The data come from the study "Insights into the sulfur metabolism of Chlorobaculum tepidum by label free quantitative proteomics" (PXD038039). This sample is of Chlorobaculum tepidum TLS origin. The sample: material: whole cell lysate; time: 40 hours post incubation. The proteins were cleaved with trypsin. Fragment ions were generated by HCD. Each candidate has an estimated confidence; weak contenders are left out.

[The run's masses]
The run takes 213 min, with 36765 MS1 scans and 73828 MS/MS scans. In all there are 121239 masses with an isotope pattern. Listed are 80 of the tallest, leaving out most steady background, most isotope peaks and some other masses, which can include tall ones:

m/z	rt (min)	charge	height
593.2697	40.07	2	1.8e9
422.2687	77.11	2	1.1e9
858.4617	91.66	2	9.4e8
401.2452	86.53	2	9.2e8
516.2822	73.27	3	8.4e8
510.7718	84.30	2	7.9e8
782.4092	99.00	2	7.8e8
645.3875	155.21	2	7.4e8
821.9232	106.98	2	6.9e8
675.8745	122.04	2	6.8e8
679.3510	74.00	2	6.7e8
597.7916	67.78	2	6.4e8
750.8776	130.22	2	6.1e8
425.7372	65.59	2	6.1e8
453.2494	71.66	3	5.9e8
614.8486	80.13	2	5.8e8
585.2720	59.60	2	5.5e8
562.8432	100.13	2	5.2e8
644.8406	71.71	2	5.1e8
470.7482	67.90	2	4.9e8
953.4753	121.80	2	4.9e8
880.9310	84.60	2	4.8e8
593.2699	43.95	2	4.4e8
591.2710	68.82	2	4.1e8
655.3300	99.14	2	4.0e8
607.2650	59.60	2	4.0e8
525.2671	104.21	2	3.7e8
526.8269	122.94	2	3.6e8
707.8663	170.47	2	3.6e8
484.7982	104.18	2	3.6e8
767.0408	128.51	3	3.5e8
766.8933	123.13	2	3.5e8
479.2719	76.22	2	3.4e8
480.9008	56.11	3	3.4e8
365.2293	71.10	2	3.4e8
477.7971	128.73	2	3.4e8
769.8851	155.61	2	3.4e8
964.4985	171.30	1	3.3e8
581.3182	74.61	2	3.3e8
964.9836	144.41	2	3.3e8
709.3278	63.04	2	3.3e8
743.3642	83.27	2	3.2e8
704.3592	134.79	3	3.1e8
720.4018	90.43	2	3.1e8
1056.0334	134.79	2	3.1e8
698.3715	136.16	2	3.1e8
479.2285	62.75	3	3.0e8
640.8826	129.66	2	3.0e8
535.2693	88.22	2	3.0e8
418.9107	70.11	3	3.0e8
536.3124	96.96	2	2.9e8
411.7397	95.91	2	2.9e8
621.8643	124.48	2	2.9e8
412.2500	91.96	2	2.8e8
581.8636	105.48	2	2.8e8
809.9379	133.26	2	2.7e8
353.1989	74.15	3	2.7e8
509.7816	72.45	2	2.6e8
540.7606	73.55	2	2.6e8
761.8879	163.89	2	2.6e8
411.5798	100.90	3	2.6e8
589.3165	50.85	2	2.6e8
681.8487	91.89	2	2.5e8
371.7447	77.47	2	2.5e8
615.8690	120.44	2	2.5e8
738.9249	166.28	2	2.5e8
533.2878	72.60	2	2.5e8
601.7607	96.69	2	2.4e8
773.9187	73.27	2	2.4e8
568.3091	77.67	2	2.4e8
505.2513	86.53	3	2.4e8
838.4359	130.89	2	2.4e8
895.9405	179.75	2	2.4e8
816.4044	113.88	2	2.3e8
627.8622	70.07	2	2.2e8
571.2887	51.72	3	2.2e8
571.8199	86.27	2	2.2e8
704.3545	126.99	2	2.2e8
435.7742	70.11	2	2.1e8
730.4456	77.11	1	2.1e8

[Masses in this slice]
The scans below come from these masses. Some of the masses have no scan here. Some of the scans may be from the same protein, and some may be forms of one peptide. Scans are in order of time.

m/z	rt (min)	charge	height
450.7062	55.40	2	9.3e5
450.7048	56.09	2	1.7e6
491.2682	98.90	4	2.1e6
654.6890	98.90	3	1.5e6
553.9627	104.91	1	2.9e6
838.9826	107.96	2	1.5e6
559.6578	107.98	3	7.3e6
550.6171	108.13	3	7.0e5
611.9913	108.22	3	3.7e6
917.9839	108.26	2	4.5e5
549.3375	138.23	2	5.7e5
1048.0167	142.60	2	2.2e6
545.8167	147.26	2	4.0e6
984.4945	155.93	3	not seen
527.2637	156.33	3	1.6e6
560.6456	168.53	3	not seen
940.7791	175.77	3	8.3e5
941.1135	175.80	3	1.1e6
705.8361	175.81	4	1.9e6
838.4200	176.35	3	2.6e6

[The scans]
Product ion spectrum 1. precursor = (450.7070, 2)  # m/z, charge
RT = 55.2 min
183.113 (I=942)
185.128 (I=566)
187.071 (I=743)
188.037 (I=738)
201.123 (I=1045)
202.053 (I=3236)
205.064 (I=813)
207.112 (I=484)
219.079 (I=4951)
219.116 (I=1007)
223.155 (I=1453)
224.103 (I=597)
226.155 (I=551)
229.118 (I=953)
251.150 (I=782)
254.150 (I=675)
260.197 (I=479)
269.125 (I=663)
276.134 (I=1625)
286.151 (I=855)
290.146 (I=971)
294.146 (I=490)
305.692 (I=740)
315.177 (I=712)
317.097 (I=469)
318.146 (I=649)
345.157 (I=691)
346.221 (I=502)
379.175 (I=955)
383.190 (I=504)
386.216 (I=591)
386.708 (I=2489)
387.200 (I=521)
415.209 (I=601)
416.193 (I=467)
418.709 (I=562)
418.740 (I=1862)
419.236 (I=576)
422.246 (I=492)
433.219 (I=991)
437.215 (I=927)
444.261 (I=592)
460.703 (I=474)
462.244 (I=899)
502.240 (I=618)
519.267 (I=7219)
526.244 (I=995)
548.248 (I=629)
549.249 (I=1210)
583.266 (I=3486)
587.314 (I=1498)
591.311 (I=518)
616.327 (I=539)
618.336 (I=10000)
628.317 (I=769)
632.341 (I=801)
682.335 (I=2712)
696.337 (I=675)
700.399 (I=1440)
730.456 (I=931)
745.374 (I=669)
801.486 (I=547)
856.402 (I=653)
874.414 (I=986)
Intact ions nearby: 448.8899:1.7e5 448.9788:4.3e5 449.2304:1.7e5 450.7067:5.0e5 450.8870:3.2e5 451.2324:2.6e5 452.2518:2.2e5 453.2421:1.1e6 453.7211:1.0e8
Sequences that fit:
1) AM(+15.99)VGFGM(+15.99)R (prob. 99%)
From: phosphoglycolate phosphatase (gph, Q8KE05)
Peaks accounted for: b2 at 219.079, b3-64 at 254.150, y3-64 at 315.177, b3 at 318.146, y3 at 379.175, p-64^2 at 418.709, y4-64 at 462.244, y5-64 at 519.267, y4 at 526.244, y5 at 583.266, y6-64 at 618.336, y6 at 682.335

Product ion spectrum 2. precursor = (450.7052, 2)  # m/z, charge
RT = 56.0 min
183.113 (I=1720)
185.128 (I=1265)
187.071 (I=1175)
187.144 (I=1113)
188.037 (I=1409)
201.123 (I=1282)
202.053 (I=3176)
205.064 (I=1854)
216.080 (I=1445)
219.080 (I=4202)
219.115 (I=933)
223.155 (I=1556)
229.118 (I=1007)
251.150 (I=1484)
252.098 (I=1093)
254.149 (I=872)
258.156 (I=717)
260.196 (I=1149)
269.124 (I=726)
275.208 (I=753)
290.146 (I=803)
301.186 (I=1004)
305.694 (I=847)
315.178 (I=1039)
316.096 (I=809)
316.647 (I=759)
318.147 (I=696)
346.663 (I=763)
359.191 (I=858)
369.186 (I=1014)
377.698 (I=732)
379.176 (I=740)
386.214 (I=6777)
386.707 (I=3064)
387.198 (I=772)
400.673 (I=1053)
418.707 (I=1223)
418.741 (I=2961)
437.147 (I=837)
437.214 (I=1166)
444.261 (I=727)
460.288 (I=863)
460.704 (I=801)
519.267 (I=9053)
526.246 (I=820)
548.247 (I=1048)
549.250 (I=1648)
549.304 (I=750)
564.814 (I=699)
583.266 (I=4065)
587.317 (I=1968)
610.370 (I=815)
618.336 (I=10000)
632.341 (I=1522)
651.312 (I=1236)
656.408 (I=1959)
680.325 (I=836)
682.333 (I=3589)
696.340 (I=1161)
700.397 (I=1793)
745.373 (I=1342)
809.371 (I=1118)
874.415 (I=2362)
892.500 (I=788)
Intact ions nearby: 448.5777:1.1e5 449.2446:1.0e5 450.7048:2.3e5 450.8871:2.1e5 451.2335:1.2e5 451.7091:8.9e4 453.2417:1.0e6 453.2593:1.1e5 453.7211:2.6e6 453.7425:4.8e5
The same precursor as scan 1. Shared peaks include scan 1's b2, b3, y3, y4, y5 and y6.
Sequences that fit:
1) AM(+15.99)VGFGM(+15.99)R (prob. 90%)
From: phosphoglycolate phosphatase (gph, Q8KE05)
Peaks accounted for: b2 at 219.080, b3-64 at 254.149, y2-64 at 258.156, y3-64 at 315.178, b3 at 318.147, y3 at 379.176, p-64^2 at 418.707, y5-64 at 519.267, y4 at 526.246, y5 at 583.266, y6-64 at 618.336, y6 at 682.333

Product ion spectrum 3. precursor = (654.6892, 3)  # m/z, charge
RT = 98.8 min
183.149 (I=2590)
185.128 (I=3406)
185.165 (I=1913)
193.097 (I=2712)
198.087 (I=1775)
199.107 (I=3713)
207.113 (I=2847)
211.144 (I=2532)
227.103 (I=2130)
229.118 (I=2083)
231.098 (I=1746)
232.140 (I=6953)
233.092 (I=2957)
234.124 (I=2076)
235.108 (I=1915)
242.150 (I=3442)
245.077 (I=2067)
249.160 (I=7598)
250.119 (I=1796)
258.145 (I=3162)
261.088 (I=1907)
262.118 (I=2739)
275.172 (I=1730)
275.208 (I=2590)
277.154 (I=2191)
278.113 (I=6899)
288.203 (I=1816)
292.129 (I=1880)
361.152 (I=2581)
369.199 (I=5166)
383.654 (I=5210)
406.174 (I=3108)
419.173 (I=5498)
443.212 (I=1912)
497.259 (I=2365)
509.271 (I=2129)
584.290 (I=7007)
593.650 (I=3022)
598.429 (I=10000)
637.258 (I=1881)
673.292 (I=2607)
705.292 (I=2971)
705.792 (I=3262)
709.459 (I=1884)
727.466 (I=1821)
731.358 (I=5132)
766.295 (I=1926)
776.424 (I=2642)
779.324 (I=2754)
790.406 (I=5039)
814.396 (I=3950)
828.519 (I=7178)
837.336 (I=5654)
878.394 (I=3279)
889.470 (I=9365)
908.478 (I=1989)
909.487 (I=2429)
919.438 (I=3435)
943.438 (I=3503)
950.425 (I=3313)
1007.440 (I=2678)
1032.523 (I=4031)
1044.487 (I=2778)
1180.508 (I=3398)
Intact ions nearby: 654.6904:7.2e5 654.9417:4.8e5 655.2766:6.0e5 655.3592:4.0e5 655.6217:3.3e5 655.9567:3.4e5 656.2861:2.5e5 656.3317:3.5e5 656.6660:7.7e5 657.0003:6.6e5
Sequences that fit:
1) ALPESAHDEAITEPLLKK (prob. 99%)
From: phosphoglycolate phosphatase (gph, Q8KE05)
Peaks accounted for: b2 at 185.128, y2 at 275.208, y5 at 598.429, int PESAHD at 637.258, y6-18 at 709.459, y6 at 727.466, y14^2 at 776.424, y7 at 828.519, y16^2 at 889.470, b17^2 at 908.478, b9 at 950.425

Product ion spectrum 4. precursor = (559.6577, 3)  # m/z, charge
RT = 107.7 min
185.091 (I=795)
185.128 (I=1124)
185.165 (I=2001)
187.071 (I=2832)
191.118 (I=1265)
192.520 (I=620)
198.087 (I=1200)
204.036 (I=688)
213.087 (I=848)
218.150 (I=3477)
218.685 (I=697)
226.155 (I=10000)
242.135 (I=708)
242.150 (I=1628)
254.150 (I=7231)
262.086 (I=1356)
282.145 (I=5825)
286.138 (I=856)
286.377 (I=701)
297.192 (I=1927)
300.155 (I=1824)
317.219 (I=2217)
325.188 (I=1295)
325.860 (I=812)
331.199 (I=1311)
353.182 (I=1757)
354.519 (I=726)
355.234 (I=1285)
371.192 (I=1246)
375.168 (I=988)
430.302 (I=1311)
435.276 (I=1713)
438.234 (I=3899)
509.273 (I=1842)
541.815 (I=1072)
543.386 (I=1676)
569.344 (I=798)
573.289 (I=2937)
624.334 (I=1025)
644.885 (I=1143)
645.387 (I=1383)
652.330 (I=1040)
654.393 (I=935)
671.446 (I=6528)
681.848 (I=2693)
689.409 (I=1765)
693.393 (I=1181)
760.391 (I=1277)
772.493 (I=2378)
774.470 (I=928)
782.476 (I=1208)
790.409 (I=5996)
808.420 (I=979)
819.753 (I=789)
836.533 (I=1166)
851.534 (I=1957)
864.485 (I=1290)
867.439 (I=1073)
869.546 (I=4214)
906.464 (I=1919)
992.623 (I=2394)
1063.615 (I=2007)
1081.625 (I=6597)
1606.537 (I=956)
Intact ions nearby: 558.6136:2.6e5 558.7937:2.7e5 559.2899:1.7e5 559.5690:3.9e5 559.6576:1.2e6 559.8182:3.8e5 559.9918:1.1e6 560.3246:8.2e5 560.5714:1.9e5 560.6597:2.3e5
Sequences that fit:
1) EGIAPKPDPTGALLVAK (prob. 99%)
From: phosphoglycolate phosphatase (gph, Q8KE05)
Peaks accounted for: int PD-28 at 185.091, int IA at 185.128, b2 at 187.071, int PD at 213.087, y2 at 218.150, int PK at 226.155, int GIA at 242.150, b3-18 at 282.145, int APK at 297.192, b3 at 300.155, y3 at 317.219, b4-18 at 353.182, int GALL at 355.234, b4 at 371.192, y4 at 430.302, y9^2 at 435.276, int PKPD at 438.234, y5 at 543.386, b13^2 at 624.334, y13-18^2 at 644.885, y13-18^2 iso1 at 645.387, y7 at 671.446, y14^2 at 689.409, b7 at 693.393, y8 at 772.493, b8-18 at 790.409, b8 at 808.420, y9-18 at 851.534, y9 at 869.546, y11-18 at 1063.615, y11 at 1081.625

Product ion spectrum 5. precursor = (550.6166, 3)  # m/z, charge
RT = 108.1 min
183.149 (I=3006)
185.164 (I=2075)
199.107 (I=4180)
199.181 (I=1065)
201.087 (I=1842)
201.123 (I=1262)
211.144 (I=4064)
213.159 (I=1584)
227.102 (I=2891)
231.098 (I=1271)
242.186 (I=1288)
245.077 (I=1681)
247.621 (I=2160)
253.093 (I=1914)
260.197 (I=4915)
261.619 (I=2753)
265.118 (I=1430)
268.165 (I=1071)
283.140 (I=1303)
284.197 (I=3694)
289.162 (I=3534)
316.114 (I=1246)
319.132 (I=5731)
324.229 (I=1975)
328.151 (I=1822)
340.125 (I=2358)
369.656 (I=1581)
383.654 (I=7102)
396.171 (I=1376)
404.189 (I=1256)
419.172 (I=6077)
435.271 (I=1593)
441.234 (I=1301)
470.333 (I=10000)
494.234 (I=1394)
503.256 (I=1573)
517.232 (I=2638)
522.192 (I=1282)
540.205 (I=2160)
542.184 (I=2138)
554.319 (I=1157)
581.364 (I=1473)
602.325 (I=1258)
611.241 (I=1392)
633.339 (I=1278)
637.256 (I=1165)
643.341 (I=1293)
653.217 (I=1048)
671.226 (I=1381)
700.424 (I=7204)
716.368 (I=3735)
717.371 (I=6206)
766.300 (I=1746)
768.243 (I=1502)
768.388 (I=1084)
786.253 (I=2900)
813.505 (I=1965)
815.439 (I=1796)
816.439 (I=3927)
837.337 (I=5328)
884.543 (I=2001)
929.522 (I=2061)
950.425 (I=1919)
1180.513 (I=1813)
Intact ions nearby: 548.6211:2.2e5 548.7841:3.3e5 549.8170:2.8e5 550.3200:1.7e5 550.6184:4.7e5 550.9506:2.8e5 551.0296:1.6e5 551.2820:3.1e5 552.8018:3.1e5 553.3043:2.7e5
Sequences that fit:
1) PESAHDEAITEPLLK (prob. 99%)
From: phosphoglycolate phosphatase (gph, Q8KE05)
Peaks accounted for: int PL-28 at 183.149, a2 at 199.107, int EA at 201.087, int PL at 211.144, b2 at 227.102, int TE at 231.098, y2-18 at 242.186, int DE at 245.077, int HD at 253.093, y2 at 260.197, b5^2 at 261.619, int DEA at 316.114, b6^2 at 319.132, int PLL at 324.229, int TEP at 328.151, b7^2 at 383.654, b8^2 at 419.172, int ITEP at 441.234, y4 at 470.333, b10-18^2 at 517.232, y5-18 at 581.364, y11^2 at 633.339, b6 at 637.256, y6 at 700.424, b7 at 766.300, y14-17^2 at 768.388, y7 at 813.505, b8 at 837.337, y8 at 884.543, b9 at 950.425, b11 at 1180.513

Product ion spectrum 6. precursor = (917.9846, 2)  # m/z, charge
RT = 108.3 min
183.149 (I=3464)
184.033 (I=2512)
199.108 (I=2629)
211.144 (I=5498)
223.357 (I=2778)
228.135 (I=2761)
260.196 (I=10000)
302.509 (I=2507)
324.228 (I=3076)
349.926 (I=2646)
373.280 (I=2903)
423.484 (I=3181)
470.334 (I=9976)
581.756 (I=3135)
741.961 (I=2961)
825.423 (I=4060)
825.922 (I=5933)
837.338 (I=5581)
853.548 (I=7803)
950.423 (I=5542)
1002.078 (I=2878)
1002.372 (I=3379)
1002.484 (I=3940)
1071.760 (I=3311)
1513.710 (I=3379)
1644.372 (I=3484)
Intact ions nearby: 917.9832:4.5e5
Sequences that fit:
1) ALPESAHDEAITEPLLK picked at isotope +1 (prob. 90%)
From: phosphoglycolate phosphatase (gph, Q8KE05)
Peaks accounted for: y2 at 260.196, int PLL at 324.228, y3 at 373.280, y4 at 470.334, y15^2 at 825.423, y15^2 iso1 at 825.922, b9 at 950.423

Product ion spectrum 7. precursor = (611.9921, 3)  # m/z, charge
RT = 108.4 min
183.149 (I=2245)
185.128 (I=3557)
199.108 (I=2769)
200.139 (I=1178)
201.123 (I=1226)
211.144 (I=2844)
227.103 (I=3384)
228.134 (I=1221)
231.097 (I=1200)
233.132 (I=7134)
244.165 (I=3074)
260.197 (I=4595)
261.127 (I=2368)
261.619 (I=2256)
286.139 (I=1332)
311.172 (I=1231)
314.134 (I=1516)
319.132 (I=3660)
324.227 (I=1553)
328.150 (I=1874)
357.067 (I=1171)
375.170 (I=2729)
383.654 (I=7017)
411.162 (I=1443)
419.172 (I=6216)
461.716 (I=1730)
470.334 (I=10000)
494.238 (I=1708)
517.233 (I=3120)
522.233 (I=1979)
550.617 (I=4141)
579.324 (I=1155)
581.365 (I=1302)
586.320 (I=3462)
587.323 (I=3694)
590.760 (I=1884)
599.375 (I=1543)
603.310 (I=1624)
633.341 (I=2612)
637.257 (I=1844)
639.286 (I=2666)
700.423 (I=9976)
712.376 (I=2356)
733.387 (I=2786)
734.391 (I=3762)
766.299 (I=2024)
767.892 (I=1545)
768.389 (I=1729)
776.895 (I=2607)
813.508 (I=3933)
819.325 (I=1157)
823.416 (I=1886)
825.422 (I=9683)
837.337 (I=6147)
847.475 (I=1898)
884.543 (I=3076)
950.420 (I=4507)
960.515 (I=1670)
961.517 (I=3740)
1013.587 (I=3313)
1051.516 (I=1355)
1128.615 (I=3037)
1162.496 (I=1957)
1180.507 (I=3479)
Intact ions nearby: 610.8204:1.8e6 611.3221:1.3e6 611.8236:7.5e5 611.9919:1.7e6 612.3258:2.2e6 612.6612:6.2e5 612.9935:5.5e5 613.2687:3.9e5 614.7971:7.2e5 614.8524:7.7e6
Against scan 3, the neutral mass is about 128.09 Da lighter. Recurring here: scan 3's b2 and b9. Shifted by that mass, divided by the ion's charge: that scan's y5 to 470.334 (y4 here), y6 to 599.375 (y5 here), y7 to 700.423 (y6 here), y14^2 to 712.376 (y13^2 here), y16^2 to 825.422 (y15^2 here).
Sequences that fit:
1) ALPESAHDEAITEPLLK (prob. 99%)
From: phosphoglycolate phosphatase (gph, Q8KE05)
Peaks accounted for: b2 at 185.128, y2 at 260.197, int PES at 314.134, int PLL at 324.227, int TEP at 328.150, int SAHD at 411.162, y4 at 470.334, int PESAH at 522.233, y15^3 at 550.617, y5-18 at 581.365, y5 at 599.375, y11^2 at 633.341, int PESAHD at 637.257, y6 at 700.423, y13^2 at 712.376, y14-18^2 at 767.892, y14-17^2 at 768.389, y14^2 at 776.895, y7 at 813.508, y15^2 at 825.422, y8 at 884.543, b9 at 950.420, y9 at 1013.587, y10 at 1128.615

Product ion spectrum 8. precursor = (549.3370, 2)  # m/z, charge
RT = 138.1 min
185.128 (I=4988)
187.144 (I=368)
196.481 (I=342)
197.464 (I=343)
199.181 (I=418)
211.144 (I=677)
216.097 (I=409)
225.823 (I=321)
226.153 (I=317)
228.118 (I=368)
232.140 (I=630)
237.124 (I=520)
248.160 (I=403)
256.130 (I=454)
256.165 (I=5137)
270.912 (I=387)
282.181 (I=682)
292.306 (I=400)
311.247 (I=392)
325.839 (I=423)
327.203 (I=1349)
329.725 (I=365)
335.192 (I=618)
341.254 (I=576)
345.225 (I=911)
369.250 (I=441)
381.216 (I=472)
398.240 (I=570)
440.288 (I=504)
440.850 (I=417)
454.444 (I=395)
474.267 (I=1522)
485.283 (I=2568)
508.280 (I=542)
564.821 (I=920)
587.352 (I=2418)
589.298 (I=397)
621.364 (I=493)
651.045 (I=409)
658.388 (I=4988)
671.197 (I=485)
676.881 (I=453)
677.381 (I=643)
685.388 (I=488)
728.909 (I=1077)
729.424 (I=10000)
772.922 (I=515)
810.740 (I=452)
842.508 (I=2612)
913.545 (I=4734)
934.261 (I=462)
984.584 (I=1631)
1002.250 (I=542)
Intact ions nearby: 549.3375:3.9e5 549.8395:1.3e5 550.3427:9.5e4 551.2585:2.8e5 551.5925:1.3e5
Sequences that fit:
1) LAALAALELGR (prob. 99%)
From: Precorrin-6y c5,15-methyltransferase, decarboxylating (cbiET, Q8KFE1)
Peaks accounted for: b2 at 185.128, y2 at 232.140, b3 at 256.165, int AALA at 327.203, a4 at 341.254, y3 at 345.225, b4 at 369.250, b5 at 440.288, y4 at 474.267, y5 at 587.352, y6 at 658.388, y7 at 729.424, y8 at 842.508, y9 at 913.545, y10 at 984.584

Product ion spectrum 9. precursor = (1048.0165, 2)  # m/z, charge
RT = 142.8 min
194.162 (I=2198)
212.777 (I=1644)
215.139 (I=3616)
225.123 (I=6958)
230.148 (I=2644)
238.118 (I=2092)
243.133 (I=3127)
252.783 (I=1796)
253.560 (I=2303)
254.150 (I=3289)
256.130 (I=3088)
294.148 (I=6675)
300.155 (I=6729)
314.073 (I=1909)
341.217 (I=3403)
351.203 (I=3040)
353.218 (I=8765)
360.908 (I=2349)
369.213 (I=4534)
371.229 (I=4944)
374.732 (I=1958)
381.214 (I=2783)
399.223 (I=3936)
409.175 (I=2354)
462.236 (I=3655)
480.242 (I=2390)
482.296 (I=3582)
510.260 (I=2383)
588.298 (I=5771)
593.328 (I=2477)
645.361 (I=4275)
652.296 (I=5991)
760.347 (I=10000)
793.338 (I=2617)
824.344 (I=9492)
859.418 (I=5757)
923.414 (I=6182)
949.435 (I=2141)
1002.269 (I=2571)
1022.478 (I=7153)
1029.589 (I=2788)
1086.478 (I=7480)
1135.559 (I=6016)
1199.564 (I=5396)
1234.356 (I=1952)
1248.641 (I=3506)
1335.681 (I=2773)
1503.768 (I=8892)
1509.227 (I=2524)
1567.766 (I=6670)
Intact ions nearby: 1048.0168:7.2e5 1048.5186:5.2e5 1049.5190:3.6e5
Sequences that fit:
1) ELGVEPASILYVGDSGVDM(+15.99)K (prob. 99%)
From: phosphoglycolate phosphatase (gph, Q8KE05)
Peaks accounted for: a2 at 215.139, b2-18 at 225.123, y2-64 at 230.148, int PAS-18 at 238.118, b2 at 243.133, int PAS at 256.130, y2 at 294.148, b3 at 300.155, int PASI at 369.213, a4 at 371.229, b4-18 at 381.214, b4 at 399.223, y3 at 409.175, int PASIL at 482.296, b5-18 at 510.260, y6-64 at 588.298, int PASILY at 645.361, y6 at 652.296, y8-64 at 760.347, y8 at 824.344, y9-64 at 859.418, y9 at 923.414, y10-64 at 1022.478, y10 at 1086.478, y11-64 at 1135.559, y11 at 1199.564, y12-64 at 1248.641, y13-64 at 1335.681, y15-64 at 1503.768, y15 at 1567.766

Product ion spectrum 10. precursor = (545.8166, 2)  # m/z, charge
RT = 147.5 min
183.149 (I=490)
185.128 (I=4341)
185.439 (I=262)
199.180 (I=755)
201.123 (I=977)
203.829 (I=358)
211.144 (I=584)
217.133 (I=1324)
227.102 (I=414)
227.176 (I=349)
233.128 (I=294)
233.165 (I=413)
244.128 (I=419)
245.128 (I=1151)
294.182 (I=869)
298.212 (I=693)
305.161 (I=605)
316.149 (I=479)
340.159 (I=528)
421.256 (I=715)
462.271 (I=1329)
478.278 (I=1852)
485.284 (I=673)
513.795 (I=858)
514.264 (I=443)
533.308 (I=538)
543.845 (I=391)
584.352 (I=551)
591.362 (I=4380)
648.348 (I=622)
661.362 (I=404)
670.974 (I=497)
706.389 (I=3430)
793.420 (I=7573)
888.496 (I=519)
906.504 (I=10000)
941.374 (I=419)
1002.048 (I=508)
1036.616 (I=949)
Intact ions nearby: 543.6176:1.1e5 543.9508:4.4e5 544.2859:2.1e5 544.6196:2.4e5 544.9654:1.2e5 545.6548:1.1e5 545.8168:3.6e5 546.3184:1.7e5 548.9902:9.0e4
Sequences that fit:
1) AILSDLGVFR (prob. 99%)
From: Uncharacterized protein (CT0959, Q8KDT5)
Peaks accounted for: b2 at 185.128, int IL-28 at 199.180, int LS at 201.123, int IL at 227.176, b3 at 298.212, y2-17 at 305.161, int LSD at 316.149, y3 at 421.256, y4 at 478.278, y5 at 591.362, y6 at 706.389, y7 at 793.420, y8-18 at 888.496, y8 at 906.504

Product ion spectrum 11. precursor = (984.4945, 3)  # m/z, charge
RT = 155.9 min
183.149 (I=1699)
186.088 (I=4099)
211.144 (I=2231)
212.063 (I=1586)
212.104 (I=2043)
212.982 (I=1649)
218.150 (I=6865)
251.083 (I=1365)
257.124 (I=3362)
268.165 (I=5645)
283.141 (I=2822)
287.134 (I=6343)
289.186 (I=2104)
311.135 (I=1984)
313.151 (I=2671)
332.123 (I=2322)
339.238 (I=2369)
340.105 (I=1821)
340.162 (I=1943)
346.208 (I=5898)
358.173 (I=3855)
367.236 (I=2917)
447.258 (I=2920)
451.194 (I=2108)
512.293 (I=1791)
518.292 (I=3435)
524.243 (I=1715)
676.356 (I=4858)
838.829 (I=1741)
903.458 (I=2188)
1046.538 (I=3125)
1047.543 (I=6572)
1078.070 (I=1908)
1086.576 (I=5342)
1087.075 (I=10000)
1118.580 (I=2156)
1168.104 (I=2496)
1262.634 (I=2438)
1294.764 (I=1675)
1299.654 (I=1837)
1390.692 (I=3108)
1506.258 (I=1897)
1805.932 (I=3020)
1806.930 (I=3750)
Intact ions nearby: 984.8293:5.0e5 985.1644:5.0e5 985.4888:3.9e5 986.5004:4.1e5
Sequences that fit:
1) TANAAGMYPLGVTWGYRPGDELLATGAAK (prob. 90%)
From: phosphoglycolate phosphatase (gph, Q8KE05)
Peaks accounted for: y2 at 218.150, int ANA at 257.124, int PLG at 268.165, b3 at 287.134, y3 at 289.186, b4-18 at 340.162, y4 at 346.208, b4 at 358.173, int PLGV at 367.236, y5 at 447.258, y6 at 518.292, y17^2 at 903.458, y21-17^2 at 1078.070, y21^2 at 1086.576, y21^2 iso1 at 1087.075, y22^2 at 1168.104

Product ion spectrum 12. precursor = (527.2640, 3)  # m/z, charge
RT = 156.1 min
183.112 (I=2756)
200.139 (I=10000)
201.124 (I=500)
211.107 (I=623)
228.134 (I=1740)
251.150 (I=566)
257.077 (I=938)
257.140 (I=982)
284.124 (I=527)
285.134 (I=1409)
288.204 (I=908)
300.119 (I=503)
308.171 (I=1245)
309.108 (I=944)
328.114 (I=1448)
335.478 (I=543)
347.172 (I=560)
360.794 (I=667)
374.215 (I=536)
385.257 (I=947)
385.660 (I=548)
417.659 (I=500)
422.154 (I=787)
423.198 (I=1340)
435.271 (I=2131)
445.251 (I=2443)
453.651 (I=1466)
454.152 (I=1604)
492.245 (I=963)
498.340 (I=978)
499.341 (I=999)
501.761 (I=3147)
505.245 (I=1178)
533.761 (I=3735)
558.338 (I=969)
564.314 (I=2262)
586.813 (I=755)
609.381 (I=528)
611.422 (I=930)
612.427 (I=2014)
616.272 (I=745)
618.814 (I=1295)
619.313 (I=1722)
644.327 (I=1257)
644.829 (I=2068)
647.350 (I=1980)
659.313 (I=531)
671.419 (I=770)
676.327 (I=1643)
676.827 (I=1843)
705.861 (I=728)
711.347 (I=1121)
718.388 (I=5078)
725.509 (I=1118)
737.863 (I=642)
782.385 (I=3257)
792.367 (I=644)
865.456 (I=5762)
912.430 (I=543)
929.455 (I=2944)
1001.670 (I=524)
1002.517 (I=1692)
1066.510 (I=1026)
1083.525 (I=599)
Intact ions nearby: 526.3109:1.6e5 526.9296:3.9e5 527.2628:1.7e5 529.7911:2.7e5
Sequences that fit: unknown
Part of the spectrum fits: NLDGIHFAM(+15.99)EFLR, 3+, precursor 526.93. Ions: b2 at 228.134, y2 at 288.204, y3 at 435.271, y4 at 564.314, y5 at 711.347, y6 at 782.385, y7 at 929.455, y8 at 1066.510

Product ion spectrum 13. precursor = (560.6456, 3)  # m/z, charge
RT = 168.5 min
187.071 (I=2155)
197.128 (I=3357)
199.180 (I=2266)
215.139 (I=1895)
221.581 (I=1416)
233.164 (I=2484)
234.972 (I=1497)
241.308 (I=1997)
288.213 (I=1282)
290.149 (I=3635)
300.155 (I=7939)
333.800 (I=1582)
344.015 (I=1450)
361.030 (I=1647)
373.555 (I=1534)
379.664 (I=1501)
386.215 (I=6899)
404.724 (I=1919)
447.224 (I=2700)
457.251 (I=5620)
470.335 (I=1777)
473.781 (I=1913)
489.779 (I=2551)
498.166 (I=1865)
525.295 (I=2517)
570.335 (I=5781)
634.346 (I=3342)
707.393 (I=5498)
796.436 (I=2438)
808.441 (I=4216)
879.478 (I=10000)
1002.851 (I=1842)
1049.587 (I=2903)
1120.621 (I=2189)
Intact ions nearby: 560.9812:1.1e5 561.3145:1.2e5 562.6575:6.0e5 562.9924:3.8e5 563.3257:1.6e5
Sequences that fit:
1) LGELFAAVATHLAPGGR (prob. 99%)
From: Precorrin-6y c5,15-methyltransferase, decarboxylating (cbiET, Q8KFE1)
Peaks accounted for: int GE at 187.071, int FAA at 290.149, b3 at 300.155, y4 at 386.215, y8^2 at 404.724, int GELF at 447.224, y5 at 457.251, y10^2 at 489.779, y11^2 at 525.295, y6 at 570.335, y13^2 at 634.346, y7 at 707.393, y8 at 808.441, y9 at 879.478, y11 at 1049.587, y12 at 1120.621

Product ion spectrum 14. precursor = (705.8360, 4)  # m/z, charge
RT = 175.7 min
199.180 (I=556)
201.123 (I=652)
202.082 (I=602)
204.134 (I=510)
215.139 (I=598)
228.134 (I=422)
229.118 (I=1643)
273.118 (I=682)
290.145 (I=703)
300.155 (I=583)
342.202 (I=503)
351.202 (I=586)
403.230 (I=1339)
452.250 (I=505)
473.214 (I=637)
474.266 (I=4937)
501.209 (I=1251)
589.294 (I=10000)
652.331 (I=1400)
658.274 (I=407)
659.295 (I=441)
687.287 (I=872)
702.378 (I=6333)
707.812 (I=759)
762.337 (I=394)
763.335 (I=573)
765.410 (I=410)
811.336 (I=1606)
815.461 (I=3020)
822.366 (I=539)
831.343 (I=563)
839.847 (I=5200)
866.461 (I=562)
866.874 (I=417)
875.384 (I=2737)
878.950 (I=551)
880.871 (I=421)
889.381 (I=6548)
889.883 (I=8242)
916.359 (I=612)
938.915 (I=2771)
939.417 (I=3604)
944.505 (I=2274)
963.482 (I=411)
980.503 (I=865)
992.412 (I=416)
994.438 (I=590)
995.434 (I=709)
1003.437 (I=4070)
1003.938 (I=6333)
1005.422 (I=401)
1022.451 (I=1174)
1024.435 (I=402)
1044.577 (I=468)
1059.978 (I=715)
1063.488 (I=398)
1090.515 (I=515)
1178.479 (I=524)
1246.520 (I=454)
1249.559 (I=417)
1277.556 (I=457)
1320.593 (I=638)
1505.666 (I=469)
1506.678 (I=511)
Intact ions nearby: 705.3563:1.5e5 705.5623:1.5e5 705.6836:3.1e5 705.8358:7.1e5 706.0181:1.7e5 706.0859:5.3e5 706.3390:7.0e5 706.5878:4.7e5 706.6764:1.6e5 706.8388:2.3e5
Sequences that fit:
1) YAEHWNDSSRPYDGVVELLDAIDR (prob. 99%)
From: phosphoglycolate phosphatase (gph, Q8KE05)
Peaks accounted for: int VE-28 at 201.123, int VE at 229.118, y2-17 at 273.118, y2 at 290.145, int LDA at 300.155, int VEL at 342.202, y3 at 403.230, a4 at 473.214, y4 at 474.266, b4 at 501.209, y5 at 589.294, a5 at 659.295, b5 at 687.287, y6 at 702.378, b13^2 at 811.336, y7 at 815.461, b14^2 at 839.847, b15-17^2 at 880.871, b15^2 at 889.381, b15^2 iso1 at 889.883, b7 at 916.359, b16^2 at 938.915, b16^2 iso1 at 939.417, y8 at 944.505, b17-18^2 at 994.438, b17^2 at 1003.437, b17^2 iso1 at 1003.938, b18^2 at 1059.978, b10 at 1246.520

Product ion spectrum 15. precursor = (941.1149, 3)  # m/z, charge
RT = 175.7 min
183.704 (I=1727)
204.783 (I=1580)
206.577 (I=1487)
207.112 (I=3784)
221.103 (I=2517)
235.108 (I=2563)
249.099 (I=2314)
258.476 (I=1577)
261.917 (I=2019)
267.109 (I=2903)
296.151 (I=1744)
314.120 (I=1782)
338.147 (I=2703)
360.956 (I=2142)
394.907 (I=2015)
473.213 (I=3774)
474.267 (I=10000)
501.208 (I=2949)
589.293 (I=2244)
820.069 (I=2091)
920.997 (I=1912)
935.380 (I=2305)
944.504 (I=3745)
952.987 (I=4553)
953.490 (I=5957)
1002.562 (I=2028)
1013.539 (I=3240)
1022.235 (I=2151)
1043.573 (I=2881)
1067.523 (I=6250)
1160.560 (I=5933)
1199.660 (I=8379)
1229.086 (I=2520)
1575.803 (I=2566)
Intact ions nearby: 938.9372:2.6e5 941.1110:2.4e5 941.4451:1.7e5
Sequences that fit:
1) YAEHWNDSSRPYDGVVELLDAIDR picked at isotope +1 (prob. 90%)
From: phosphoglycolate phosphatase (gph, Q8KE05)
Peaks accounted for: a2 at 207.112, b2 at 235.108, int EH-18 at 249.099, int EH at 267.109, int AEH at 338.147, a4 at 473.213, y4 at 474.267, b4 at 501.208, y5 at 589.293, y8 at 944.504, y17^2 at 952.987, y17^2 iso1 at 953.490, y9 at 1043.573, y19^2 at 1067.523, y20^2 at 1160.560, y11 at 1199.660, y21^2 at 1229.086

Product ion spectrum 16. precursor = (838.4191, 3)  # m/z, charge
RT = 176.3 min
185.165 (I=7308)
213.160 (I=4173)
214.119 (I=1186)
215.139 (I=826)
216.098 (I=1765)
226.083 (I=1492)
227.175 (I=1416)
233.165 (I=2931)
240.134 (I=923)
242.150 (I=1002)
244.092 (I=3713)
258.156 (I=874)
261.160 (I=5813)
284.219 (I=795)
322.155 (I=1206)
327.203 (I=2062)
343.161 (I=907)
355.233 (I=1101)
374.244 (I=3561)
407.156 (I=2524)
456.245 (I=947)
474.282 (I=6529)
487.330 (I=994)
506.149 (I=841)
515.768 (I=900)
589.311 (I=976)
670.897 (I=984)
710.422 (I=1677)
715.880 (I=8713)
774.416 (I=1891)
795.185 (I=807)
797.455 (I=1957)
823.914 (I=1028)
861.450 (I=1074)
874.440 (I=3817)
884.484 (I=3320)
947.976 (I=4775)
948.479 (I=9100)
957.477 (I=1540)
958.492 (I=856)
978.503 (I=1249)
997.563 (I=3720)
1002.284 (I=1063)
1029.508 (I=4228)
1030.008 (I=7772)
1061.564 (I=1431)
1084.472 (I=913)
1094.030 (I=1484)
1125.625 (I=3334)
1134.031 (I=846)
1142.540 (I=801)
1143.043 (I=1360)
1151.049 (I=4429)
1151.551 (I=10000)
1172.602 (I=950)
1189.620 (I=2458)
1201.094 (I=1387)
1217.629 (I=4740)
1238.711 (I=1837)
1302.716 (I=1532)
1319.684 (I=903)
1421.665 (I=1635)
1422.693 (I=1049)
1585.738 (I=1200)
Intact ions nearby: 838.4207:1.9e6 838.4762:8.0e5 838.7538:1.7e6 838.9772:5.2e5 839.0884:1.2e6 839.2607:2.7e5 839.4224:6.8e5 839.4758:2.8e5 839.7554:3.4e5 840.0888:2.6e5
Sequences that fit:
1) IVNEYFTTDGRPAAFIEDWLR (prob. 99%)
From: Uncharacterized protein (CT0959, Q8KDT5)
Peaks accounted for: a2 at 185.165, b2 at 213.160, int PAA at 240.134, b3 at 327.203, int VNE at 343.161, int NEY at 407.156, b4 at 456.245, y3 at 474.282, y4 at 589.311, y12^2 at 715.880, y14^2 at 823.914, y15^2 at 874.440, y16^2 at 947.976, y16^2 iso1 at 948.479, y7 at 978.503, y17^2 at 1029.508, y17^2 iso1 at 1030.008, y18^2 at 1094.030, y19-17^2 at 1142.540, y19-17^2 iso1 at 1143.043, y19^2 at 1151.049, y19^2 iso1 at 1151.551, y10 at 1217.629

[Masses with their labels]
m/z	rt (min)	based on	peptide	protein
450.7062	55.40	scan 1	AM(+15.99)VGFGM(+15.99)R	gph
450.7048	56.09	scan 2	AM(+15.99)VGFGM(+15.99)R	gph
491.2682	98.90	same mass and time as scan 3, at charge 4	ALPESAHDEAITEPLLKK	gph
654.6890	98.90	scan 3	ALPESAHDEAITEPLLKK	gph
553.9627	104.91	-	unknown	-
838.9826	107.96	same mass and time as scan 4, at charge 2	EGIAPKPDPTGALLVAK	gph
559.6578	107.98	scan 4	EGIAPKPDPTGALLVAK	gph
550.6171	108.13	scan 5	PESAHDEAITEPLLK	gph
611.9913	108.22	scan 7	ALPESAHDEAITEPLLK	gph
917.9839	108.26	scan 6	ALPESAHDEAITEPLLK picked at isotope +1	gph
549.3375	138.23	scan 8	LAALAALELGR	cbiET
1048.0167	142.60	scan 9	ELGVEPASILYVGDSGVDM(+15.99)K	gph
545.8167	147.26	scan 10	AILSDLGVFR	Uncharacterized protein (Q8KDT5)
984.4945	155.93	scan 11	TANAAGMYPLGVTWGYRPGDELLATGAAK	gph
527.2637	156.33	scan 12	unknown	-
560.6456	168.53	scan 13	LGELFAAVATHLAPGGR	cbiET
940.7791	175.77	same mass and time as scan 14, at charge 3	YAEHWNDSSRPYDGVVELLDAIDR	gph
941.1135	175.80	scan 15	YAEHWNDSSRPYDGVVELLDAIDR picked at isotope +1	gph
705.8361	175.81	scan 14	YAEHWNDSSRPYDGVVELLDAIDR	gph
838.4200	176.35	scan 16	IVNEYFTTDGRPAAFIEDWLR	Uncharacterized protein (Q8KDT5)

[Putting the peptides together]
- Scans 1, 2, 3, 4, 5, 6, 7, 9, 11, 14 and 15: 8 peptides of phosphoglycolate phosphatase (gph, Q8KE05). These scans cover residues 51-58, 64-81, 86-109 and 146-211 of its 225 residues.
- Scans 8 and 13: 2 peptides of Precorrin-6y c5,15-methyltransferase, decarboxylating (cbiET, Q8KFE1). These scans cover residues 241-251 and 336-352 of its 400 residues.
- Scans 10 and 16: 2 peptides of Uncharacterized protein (CT0959, Q8KDT5). These scans cover residues 52-72 and 91-100 of its 132 residues.